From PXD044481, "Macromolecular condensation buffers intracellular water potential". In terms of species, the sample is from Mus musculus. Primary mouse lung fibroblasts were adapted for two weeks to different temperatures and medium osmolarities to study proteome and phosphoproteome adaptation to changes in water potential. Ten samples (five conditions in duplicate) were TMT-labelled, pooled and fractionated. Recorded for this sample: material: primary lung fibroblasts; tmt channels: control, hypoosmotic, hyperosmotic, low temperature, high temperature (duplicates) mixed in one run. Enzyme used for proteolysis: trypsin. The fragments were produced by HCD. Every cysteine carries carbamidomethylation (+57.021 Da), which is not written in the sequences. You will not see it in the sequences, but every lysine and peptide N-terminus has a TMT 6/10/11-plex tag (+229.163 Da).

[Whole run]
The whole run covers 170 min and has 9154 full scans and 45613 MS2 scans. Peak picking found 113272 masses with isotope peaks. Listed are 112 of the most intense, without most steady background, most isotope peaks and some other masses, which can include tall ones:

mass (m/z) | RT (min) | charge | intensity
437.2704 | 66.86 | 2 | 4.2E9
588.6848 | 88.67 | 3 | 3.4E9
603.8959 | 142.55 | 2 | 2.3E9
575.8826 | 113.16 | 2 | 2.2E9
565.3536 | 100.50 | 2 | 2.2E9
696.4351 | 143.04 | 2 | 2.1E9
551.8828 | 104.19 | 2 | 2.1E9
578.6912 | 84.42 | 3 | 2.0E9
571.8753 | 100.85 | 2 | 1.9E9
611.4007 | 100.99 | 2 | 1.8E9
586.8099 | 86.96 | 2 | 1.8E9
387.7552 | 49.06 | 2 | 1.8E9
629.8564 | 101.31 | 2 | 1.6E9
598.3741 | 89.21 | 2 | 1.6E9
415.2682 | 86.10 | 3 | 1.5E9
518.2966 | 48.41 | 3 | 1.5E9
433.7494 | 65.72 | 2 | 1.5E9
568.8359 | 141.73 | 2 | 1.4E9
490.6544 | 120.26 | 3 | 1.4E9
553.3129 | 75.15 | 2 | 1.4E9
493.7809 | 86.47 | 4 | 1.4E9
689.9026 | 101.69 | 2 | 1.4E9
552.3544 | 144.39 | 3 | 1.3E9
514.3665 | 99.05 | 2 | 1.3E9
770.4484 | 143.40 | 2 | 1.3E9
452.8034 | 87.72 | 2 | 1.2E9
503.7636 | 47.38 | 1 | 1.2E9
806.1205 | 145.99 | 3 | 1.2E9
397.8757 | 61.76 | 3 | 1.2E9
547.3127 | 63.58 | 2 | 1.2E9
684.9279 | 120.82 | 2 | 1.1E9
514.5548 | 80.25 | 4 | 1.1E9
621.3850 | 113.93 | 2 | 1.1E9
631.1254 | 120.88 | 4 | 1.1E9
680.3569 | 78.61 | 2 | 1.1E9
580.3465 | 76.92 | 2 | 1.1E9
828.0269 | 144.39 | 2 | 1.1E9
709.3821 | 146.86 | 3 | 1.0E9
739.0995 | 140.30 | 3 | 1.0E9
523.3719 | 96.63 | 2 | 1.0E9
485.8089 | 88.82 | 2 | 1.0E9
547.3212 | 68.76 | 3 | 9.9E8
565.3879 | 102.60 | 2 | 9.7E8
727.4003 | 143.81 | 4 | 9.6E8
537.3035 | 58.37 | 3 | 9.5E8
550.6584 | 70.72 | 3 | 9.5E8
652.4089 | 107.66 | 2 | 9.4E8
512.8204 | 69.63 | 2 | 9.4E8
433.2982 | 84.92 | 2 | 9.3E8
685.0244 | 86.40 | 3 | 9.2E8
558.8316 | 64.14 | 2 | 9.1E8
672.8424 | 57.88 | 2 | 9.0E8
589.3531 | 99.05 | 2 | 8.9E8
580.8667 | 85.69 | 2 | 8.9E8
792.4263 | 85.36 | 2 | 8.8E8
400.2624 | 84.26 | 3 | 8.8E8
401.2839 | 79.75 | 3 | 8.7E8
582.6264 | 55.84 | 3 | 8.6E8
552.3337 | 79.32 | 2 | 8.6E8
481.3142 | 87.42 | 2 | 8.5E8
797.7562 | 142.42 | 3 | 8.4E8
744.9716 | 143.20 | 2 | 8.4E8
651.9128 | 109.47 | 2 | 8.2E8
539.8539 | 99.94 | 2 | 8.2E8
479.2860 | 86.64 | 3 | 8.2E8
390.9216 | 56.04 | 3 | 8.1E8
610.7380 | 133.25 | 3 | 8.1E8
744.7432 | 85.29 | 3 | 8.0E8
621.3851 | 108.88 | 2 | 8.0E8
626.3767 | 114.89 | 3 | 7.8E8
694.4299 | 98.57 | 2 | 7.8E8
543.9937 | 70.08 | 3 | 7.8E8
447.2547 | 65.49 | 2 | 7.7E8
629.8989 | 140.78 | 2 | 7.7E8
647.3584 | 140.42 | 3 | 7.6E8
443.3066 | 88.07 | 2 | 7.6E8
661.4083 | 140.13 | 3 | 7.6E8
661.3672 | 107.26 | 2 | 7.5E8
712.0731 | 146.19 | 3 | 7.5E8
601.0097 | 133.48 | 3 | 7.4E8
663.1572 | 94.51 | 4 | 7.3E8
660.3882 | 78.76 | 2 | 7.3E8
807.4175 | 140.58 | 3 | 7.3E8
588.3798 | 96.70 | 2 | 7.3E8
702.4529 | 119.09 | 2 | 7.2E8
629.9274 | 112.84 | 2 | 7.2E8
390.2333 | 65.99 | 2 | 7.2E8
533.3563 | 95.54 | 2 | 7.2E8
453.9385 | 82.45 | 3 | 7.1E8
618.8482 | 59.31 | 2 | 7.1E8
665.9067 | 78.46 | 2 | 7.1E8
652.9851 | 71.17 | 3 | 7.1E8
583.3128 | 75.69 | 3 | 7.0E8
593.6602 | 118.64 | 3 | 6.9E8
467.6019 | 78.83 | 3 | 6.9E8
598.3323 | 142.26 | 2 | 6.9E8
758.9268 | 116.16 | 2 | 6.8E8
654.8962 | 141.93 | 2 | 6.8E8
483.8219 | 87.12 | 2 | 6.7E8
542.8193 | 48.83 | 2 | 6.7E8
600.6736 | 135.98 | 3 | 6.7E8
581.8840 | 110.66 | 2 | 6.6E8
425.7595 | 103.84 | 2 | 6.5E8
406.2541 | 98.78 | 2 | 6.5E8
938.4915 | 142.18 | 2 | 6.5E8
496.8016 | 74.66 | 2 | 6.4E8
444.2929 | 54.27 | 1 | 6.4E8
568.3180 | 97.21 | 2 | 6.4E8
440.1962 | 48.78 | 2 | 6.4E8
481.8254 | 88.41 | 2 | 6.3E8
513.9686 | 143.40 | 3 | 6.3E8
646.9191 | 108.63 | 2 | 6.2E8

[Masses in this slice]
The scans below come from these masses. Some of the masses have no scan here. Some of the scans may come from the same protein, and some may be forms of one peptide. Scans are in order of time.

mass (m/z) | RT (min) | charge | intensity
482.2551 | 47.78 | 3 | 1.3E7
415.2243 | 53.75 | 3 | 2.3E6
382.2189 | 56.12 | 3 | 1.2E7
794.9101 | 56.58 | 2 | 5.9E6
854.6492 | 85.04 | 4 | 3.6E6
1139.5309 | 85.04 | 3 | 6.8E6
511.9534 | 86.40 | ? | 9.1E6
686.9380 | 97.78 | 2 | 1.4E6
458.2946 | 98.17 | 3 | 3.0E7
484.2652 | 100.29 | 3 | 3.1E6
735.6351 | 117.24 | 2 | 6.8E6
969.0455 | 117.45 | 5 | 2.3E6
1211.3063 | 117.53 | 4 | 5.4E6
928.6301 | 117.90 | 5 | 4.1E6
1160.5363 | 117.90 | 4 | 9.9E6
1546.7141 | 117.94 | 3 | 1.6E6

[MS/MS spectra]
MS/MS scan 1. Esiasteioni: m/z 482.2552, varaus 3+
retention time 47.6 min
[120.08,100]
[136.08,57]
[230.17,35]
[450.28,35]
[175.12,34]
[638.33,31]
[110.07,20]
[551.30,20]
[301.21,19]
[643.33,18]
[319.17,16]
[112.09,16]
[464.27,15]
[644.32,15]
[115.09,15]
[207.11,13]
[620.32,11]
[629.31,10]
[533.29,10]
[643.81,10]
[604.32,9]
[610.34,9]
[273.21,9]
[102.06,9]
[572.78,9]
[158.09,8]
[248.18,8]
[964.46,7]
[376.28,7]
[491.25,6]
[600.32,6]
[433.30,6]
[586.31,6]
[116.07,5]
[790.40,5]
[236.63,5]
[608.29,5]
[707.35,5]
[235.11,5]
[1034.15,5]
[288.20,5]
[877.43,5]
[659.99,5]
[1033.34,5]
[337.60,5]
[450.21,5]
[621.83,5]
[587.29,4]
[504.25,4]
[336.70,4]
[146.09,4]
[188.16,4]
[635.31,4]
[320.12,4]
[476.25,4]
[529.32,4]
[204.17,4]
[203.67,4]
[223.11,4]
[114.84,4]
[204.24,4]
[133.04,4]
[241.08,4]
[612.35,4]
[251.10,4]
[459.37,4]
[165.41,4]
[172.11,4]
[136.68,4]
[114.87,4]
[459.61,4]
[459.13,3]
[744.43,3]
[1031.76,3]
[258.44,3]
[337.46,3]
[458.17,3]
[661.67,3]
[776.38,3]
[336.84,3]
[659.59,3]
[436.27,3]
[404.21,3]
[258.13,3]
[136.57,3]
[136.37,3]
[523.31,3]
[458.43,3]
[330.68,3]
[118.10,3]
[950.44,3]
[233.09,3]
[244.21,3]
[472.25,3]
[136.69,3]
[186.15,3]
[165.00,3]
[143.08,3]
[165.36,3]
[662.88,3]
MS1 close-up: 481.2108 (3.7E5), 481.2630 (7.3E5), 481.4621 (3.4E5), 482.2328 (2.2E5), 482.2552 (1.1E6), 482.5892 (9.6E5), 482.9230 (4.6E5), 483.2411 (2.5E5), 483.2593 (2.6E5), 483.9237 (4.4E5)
Ranked matches:
  AYSSFGGGR(me)GSR	probable, 85%
  something else	unlikely, 15%
From: Eukaryotic translation initiation factor 4H (Eif4h, Q9WUK2)
Peak identities:
112.09 R-17 immonium
120.08 F immonium
136.08 Y immonium
158.09 y1-17
175.12 y1
207.11 SF-28 internal
223.11 YS-28 internal
230.17 intact tag
233.09 YS-18 internal
235.11 SF internal
236.63 y4-17^2+
251.10 YS internal
273.21 a1
301.21 b1
319.17 y3
330.68 y7^2+
404.21 y8^2+
436.27 a2
464.27 b2
476.25 p-18^3+
491.25 y10^2+
523.31 a3
533.29 b3-18
551.30 b3
572.78 y11^2+
586.31 y6-17
610.34 a4
620.32 b4-18
638.33 b4
643.33 y7-17
790.40 y8-17
877.43 y9-17
964.46 y10-17

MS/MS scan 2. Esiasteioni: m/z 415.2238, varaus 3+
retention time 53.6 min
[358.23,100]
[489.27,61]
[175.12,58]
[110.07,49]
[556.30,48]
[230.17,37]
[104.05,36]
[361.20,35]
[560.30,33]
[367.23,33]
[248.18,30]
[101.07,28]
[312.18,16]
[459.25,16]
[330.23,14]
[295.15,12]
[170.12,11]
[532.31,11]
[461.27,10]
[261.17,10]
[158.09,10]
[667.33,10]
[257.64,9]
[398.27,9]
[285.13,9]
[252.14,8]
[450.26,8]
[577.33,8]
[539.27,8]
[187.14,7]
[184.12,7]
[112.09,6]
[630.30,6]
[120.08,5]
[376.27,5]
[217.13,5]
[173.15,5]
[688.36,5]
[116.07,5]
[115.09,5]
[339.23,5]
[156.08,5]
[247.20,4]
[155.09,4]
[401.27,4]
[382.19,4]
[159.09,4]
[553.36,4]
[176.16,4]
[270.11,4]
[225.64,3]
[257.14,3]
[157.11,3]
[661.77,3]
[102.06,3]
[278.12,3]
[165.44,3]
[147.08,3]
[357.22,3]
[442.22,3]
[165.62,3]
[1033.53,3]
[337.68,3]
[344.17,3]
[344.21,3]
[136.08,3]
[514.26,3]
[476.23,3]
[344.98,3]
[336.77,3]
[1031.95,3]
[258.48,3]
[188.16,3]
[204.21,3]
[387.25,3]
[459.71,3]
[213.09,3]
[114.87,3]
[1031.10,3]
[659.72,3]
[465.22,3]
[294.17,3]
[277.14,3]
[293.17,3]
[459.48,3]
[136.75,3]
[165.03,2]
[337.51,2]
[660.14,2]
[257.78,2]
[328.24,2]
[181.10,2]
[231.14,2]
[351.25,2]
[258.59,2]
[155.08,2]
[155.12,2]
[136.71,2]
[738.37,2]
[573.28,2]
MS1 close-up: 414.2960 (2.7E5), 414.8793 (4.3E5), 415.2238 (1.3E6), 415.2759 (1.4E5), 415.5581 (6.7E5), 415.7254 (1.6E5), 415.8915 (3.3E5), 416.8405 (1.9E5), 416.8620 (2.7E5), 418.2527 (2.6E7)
Ranked matches:
  QMAQPFHR	confident, 99%
From: General transcription and DNA repair factor IIH helicase subunit XPD (Ercc2, O08811)
Peak identities:
101.07 Q immonium
104.05 M immonium
110.07 H immonium
112.09 R-17 immonium
120.08 F immonium
157.11 y1-18
158.09 y1-17
175.12 y1
230.17 intact tag
257.14 FH-28 internal
285.13 FH internal
294.17 y2-18
295.15 y2-17
312.18 y2
330.23 a1
358.23 b1
382.19 PFH internal
442.22 y3-17
459.25 y3
461.27 a2
489.27 b2
532.31 a3
539.27 y4-17
556.30 y4
560.30 b3
667.33 y5-17
688.36 b4
738.37 y6-17

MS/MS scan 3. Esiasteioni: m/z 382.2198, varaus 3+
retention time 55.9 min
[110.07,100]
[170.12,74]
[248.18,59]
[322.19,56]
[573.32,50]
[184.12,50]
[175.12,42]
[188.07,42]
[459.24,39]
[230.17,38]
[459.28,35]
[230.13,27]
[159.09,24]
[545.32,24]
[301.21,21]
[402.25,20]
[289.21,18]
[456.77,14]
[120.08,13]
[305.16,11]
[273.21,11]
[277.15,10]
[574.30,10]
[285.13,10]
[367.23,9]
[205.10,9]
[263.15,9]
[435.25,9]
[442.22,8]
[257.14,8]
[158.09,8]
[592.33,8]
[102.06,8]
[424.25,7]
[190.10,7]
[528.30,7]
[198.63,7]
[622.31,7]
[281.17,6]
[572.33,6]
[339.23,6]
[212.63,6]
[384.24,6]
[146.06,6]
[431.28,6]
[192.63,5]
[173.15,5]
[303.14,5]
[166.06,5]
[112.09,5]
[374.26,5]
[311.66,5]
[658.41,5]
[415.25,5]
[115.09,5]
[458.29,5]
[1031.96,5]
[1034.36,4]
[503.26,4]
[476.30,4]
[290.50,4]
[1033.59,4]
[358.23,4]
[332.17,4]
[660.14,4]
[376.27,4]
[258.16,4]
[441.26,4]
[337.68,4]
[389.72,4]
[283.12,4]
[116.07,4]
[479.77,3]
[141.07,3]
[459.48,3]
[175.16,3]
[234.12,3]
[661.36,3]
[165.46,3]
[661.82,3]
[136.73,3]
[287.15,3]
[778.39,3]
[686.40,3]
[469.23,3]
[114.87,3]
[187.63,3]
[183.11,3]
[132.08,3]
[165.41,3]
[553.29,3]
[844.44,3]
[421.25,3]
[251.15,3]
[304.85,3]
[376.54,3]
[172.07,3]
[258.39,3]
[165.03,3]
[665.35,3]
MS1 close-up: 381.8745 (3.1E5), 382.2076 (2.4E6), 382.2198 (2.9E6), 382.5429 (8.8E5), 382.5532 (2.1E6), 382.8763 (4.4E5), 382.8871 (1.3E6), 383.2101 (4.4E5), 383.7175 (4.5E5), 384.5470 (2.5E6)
Ranked matches:
  ATGNLHFR	confident, 99%
From: Ceramide synthase 5 (Cers5, Q9D6K9)
Peak identities:
110.07 H immonium
112.09 R-17 immonium
120.08 F immonium
158.09 y1-17
172.07 GN internal
175.12 y1
230.13 y3^2+
230.17 intact tag
251.15 LH internal
257.14 HF-28 internal
273.21 a1
285.13 HF internal
301.21 b1
305.16 y2-17
322.19 y2
374.26 a2
376.54 p-17^3+
384.24 b2-18
402.25 b2
431.28 a3
441.26 b3-18
442.22 y3-17
459.24 y3
459.28 b3
545.32 a4
572.33 y4
573.32 b4
658.41 a5
686.40 b5
844.44 y7

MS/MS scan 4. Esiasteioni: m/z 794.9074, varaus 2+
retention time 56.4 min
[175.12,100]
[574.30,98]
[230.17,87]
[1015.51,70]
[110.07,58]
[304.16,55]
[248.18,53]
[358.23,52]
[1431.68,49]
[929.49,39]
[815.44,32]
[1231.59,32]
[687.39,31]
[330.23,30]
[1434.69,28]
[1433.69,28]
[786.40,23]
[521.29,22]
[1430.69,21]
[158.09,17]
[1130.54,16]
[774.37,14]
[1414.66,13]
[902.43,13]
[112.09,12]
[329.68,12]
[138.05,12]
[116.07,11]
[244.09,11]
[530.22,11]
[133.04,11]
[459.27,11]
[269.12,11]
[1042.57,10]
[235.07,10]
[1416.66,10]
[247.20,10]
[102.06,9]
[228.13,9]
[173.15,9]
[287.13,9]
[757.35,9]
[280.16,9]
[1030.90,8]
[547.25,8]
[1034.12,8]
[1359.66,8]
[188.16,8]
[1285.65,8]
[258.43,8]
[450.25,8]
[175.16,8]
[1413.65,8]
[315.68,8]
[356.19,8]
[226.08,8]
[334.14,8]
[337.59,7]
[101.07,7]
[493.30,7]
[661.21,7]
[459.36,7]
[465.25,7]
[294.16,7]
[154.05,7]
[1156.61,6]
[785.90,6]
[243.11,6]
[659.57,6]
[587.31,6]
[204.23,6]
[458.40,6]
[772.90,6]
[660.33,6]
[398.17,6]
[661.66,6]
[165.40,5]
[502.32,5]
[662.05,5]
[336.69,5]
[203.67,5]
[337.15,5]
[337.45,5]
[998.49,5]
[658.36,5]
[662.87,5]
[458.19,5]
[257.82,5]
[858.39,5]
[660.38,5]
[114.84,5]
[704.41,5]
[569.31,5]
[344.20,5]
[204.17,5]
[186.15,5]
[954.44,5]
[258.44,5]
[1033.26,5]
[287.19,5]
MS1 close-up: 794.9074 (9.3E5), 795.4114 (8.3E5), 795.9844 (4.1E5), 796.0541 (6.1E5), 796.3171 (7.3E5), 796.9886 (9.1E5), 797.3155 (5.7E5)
Ranked matches:
  QTDIQNLNEER	confident, 99%
From: GATOR2 complex protein MIOS (Mios, Q8VE19)
Peak identities:
101.07 Q immonium
102.06 E immonium
112.09 R-17 immonium
158.09 y1-17
175.12 y1
226.08 NE-18 internal
228.13 NL internal
230.17 intact tag
243.11 QN internal
244.09 NE internal
287.13 y2-17
304.16 y2
330.23 a1
356.19 IQN internal
358.23 b1
459.27 b2
530.22 y4-17
547.25 y4
574.30 b3
660.33 y5
687.39 b4
757.35 y6-17
774.37 y6
785.90 p-18^2+
786.40 p-17^2+
815.44 b5
902.43 y7
929.49 b6
998.49 y8-17
1015.51 y8
1042.57 b7
1130.54 y9
1156.61 b8
1231.59 y10
1285.65 b9

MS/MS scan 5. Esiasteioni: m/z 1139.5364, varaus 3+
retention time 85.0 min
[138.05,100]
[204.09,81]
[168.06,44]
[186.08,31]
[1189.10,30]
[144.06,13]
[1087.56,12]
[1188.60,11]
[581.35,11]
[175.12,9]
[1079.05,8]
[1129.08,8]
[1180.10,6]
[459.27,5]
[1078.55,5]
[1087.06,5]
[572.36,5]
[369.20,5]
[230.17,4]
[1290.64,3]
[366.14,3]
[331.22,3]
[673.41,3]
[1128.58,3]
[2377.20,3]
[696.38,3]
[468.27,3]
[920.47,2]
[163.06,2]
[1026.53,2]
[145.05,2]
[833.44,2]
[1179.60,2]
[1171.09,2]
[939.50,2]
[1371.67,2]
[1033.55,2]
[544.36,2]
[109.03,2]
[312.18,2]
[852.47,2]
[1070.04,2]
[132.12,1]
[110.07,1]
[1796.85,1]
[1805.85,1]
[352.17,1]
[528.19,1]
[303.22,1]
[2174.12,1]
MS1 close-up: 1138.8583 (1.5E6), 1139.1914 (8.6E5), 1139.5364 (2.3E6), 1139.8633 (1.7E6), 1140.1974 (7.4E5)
Ranked matches:
  TQLTCSLNSSGVDIVGHR with an N-glycan of about 1241 Da, composition not settled, taking the precursor as the M+2 isotope peak	probable, 90%
From: Basigin (Bsg, P18572)
Peak identities:
110.07 H immonium
138.05 HexNAc fragment
144.06 HexNAc fragment
168.06 HexNAc-2H2O
175.12 y1
186.08 HexNAc-H2O
204.09 HexNAc
230.17 intact tag
303.22 a1
312.18 y2
331.22 b1
352.17 y3-17
366.14 HexHexNAc
369.20 y3
459.27 b2
468.27 y4
528.19 Hex2HexNAc
544.36 a3
572.36 b3
581.35 y5
673.41 b4
696.38 y6
833.44 b5
852.47 y8
920.47 b6
939.50 y9
1026.53 y10
1033.55 b7
1087.06 Y0^2+
1087.56 Y0^2+ isotope
1188.60 Y1^2+
1189.10 Y1^2+ isotope

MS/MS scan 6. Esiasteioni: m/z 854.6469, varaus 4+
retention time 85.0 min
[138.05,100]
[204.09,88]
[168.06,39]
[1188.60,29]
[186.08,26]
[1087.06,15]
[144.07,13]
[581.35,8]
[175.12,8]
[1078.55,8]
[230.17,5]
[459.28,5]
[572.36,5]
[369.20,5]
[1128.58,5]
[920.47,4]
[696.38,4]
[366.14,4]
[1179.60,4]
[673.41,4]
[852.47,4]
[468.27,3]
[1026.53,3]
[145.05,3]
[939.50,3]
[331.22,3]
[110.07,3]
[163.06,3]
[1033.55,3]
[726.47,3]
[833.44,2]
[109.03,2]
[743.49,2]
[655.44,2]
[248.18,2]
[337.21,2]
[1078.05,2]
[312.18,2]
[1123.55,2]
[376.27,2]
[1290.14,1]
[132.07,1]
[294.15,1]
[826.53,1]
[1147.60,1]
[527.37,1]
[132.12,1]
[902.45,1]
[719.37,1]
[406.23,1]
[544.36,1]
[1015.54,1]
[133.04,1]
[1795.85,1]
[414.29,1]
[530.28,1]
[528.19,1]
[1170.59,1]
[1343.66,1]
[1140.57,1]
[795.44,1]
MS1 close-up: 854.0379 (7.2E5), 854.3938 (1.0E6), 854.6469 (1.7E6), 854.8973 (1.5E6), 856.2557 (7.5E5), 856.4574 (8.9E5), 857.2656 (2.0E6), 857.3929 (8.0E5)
Ranked matches:
  TQLTCSLNSSGVDIVGHR, glycosylated (about 1241 Da of glycan, composition uncertain), taking the precursor as the M+1 isotope peak	probable, 90%
From: Basigin (Bsg, P18572)
Peak identities:
110.07 H immonium
133.04 C(cam) immonium
138.05 HexNAc fragment
144.07 HexNAc fragment
168.06 HexNAc-2H2O
175.12 y1
186.08 HexNAc-H2O
204.09 HexNAc
230.17 intact tag
294.15 VGH internal
312.18 y2
331.22 b1
366.14 HexHexNAc
369.20 y3
459.28 b2
468.27 y4
528.19 Hex2HexNAc
544.36 a3
572.36 b3
581.35 y5
673.41 b4
696.38 y6
795.44 y7
833.44 b5
852.47 y8
902.45 b6-18
920.47 b6
939.50 y9
1015.54 b7-18
1026.53 y10
1033.55 b7
1087.06 Y0^2+
1123.55 y11-17
1140.57 y11
1147.60 b8
1188.60 Y1^2+
1290.14 Y2^2+

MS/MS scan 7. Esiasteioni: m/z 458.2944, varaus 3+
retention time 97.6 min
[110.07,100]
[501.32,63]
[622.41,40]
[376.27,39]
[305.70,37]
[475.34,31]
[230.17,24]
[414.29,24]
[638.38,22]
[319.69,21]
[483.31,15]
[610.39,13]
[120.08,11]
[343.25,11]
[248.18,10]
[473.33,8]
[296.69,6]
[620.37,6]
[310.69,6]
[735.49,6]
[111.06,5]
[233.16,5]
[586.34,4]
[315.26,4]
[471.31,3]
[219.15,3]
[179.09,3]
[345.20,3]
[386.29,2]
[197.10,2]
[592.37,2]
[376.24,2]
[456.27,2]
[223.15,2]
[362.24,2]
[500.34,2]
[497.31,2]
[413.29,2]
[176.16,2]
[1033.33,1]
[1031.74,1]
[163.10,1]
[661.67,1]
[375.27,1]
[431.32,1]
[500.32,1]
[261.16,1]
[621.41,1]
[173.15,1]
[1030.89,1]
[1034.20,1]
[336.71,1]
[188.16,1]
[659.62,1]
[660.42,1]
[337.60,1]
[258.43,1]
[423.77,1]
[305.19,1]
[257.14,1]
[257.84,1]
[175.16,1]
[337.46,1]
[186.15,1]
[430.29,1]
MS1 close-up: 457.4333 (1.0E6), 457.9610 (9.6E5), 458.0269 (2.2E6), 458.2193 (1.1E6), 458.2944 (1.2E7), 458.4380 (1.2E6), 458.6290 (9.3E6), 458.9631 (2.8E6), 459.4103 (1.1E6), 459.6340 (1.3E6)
Ranked matches:
  LASHIFVK	confident, 99%
From: Tight junction protein 1 (Tjp1, P39447)
Peak identities:
110.07 H immonium
120.08 F immonium
230.17 intact tag
233.16 IF-28 internal
261.16 IF internal
310.69 b4-18^2+
315.26 a1
319.69 b4^2+
343.25 b1
376.24 b5^2+
376.27 y1
386.29 a2
414.29 b2
473.33 a3
475.34 y2
483.31 b3-18
501.32 b3
610.39 a4
620.37 b4-18
622.41 y3
638.38 b4
735.49 y4

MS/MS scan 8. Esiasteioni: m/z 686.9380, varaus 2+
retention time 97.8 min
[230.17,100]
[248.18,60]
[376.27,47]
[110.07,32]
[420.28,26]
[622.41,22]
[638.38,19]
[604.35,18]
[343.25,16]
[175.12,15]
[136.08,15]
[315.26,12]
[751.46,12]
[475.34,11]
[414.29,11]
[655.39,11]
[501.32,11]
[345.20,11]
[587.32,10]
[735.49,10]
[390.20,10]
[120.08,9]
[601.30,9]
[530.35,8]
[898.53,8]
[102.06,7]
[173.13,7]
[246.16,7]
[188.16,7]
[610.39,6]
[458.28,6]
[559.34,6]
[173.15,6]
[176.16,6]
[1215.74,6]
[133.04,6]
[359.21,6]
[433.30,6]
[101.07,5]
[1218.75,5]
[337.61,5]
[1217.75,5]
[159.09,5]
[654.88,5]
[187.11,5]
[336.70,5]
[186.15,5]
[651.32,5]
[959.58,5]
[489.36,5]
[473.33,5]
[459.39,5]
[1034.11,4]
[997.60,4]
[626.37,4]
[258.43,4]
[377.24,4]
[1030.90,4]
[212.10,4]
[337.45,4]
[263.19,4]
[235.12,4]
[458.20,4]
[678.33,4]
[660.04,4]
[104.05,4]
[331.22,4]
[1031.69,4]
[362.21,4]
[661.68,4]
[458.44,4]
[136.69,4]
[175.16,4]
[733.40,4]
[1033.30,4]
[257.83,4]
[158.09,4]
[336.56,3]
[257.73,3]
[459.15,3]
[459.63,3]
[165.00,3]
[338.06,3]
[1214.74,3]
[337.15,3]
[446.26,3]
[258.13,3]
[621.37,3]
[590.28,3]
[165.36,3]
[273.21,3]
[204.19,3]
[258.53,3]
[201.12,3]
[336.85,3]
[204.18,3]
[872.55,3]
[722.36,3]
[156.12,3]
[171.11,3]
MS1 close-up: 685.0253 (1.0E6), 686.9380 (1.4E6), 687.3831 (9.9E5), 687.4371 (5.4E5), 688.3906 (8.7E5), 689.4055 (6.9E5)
The same neutral mass as scan 7, in a different charge state and at about the same time. Shared peaks include that scan's b1, b2, b3, b4, y1, y2, y3 and y4.
Ranked matches:
  LASHIFVK	confident, 99%
From: Tight junction protein 1 (Tjp1, P39447)
Peak identities:
110.07 H immonium
120.08 F immonium
230.17 intact tag
315.26 a1
343.25 b1
376.27 y1
414.29 b2
473.33 a3
475.34 y2
501.32 b3
610.39 a4
622.41 y3
638.38 b4
735.49 y4
751.46 b5
872.55 y5
898.53 b6
959.58 y6
997.60 b7

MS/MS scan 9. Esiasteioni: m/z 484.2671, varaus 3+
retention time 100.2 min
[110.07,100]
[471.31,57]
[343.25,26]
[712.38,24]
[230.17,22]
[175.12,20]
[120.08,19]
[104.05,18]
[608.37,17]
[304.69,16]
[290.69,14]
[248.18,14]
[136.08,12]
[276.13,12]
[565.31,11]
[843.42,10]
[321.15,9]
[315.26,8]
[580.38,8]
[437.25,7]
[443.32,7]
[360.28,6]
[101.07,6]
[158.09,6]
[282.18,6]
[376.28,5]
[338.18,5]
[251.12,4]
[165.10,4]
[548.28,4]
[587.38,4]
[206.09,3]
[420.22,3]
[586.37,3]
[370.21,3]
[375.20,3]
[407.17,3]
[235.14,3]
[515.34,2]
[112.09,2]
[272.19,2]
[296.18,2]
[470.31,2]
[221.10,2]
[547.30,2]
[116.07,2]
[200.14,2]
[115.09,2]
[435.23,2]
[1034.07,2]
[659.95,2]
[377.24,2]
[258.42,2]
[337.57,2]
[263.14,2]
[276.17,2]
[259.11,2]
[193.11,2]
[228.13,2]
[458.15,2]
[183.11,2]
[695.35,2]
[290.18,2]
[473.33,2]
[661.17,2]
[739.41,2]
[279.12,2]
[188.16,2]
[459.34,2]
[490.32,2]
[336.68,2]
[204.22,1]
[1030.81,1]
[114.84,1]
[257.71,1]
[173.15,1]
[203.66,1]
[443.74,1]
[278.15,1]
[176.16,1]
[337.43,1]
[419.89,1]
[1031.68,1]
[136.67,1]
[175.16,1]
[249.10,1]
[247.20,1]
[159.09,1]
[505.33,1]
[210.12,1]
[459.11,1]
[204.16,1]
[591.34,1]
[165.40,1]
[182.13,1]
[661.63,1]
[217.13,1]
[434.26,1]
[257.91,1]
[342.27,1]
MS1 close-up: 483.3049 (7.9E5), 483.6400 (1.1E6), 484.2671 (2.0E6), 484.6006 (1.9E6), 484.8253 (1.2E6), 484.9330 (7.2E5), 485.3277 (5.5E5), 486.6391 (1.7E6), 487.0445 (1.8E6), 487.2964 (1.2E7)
Ranked matches:
  LQHMFQVYR	confident, 99%
From: Antigen-presenting glycoprotein CD1d1 (Cd1d1, P11609) (or a close relative)
Peak identities:
101.07 Q immonium
104.05 M immonium
110.07 H immonium
112.09 R-17 immonium
120.08 F immonium
136.08 Y immonium
158.09 y1-17
175.12 y1
200.14 QV-28 internal
228.13 QV internal
230.17 intact tag
235.14 VY-28 internal
251.12 MF-28 internal
263.14 VY internal
276.13 FQ internal
279.12 MF internal
296.18 b3-17^2+
304.69 b3^2+
315.26 a1
321.15 y2-17
338.18 y2
343.25 b1
370.21 b4^2+
375.20 FQV internal
407.17 MFQ internal
420.22 y3-17
435.23 b5-17^2+
437.25 y3
443.32 a2
443.74 b5^2+
471.31 b2
547.30 y4-18
548.28 y4-17
565.31 y4
580.38 a3
591.34 b3-17
608.37 b3
695.35 y5-17
712.38 y5
739.41 b4
843.42 y6

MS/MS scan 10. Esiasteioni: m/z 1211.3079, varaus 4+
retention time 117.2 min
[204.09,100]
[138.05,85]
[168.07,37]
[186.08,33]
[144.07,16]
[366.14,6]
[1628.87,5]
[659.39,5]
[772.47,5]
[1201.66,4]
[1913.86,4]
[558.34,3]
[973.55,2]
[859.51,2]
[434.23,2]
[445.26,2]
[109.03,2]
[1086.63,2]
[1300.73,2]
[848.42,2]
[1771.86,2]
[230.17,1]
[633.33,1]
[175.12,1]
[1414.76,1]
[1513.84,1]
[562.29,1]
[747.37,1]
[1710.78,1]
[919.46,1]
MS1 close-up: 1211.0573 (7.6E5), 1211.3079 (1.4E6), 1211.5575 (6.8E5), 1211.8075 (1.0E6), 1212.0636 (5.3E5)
Ranked matches: no reliable match

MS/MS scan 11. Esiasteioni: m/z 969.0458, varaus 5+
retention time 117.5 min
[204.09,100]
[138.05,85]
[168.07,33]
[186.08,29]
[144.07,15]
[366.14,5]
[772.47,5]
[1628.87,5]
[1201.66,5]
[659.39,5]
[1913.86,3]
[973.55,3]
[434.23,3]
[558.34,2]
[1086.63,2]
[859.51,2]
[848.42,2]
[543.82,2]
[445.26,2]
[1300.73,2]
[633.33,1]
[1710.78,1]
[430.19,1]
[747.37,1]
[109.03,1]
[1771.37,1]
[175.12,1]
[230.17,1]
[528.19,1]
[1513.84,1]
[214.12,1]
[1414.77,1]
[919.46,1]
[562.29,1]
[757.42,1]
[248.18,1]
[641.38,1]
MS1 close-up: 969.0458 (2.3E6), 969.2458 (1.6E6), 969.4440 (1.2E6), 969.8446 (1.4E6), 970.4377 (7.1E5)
Ranked matches: unidentified

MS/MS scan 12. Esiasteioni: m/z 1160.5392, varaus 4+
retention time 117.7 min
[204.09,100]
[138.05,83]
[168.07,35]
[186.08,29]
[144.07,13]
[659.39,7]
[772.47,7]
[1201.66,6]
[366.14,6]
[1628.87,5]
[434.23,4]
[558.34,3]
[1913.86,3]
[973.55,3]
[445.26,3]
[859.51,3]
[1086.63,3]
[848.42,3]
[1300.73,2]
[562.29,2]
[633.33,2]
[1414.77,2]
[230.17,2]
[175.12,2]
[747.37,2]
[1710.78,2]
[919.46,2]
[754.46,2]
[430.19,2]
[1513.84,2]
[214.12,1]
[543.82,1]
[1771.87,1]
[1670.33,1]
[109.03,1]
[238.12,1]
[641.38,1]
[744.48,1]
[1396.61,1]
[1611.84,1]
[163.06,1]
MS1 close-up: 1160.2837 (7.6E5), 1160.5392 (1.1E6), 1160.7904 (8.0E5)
Ranked matches: no reliable match

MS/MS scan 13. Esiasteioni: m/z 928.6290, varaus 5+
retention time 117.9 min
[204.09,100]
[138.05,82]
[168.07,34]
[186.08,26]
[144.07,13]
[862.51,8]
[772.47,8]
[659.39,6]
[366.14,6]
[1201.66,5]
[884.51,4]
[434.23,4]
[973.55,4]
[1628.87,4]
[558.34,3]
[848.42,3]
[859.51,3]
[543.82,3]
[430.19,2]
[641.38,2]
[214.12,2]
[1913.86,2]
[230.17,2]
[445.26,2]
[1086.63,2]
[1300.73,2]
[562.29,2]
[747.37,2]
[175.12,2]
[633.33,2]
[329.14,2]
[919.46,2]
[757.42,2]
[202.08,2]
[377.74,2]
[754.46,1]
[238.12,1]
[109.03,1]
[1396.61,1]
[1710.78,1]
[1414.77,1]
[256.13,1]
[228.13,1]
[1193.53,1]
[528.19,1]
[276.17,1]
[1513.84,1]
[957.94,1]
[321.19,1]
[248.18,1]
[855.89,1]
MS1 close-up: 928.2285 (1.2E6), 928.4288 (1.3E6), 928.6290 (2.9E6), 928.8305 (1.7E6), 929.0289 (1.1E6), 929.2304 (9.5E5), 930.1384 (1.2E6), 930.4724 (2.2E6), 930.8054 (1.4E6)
Ranked matches: unknown

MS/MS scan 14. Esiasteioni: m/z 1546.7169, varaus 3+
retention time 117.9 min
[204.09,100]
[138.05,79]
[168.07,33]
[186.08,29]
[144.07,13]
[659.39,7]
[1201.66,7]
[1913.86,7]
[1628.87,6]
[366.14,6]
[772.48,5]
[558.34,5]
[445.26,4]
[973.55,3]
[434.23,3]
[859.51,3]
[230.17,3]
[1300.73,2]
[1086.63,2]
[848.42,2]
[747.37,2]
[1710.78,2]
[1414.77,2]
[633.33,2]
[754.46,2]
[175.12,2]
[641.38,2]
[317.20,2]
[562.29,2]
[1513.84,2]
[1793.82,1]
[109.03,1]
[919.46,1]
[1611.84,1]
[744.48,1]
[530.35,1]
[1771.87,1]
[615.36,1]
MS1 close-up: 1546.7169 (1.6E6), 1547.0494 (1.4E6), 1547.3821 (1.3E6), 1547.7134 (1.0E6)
Ranked matches: no peptide assigned

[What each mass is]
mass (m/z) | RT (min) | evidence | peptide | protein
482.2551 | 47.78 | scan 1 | AYSSFGGGR(me)GSR | Eif4h
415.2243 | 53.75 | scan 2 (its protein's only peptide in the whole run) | QMAQPFHR | Ercc2 (rests on one peptide)
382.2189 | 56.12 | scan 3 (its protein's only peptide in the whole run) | ATGNLHFR | Cers5 (rests on one peptide)
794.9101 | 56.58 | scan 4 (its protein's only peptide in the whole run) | QTDIQNLNEER | Mios (rests on one peptide)
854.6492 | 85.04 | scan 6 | TQLTCSLNSSGVDIVGHR with an N-glycan of about 1241 Da, composition not settled, taking the precursor as the M+1 isotope peak | Bsg
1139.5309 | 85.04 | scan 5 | TQLTCSLNSSGVDIVGHR carrying about 1241 Da of N-glycan of unsettled composition, taking the precursor as the M+2 isotope peak | Bsg
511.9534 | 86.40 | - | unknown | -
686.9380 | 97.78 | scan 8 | LASHIFVK | Tjp1
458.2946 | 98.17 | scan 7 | LASHIFVK | Tjp1
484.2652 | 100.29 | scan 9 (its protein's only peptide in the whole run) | LQHMFQVYR | Cd1d1 (or a close relative) (rests on one peptide)
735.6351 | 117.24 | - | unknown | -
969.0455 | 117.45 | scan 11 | unknown | -
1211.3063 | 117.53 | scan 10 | unknown | -
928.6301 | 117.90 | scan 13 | unknown | -
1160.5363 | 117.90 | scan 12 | unknown | -
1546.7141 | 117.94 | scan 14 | unknown | -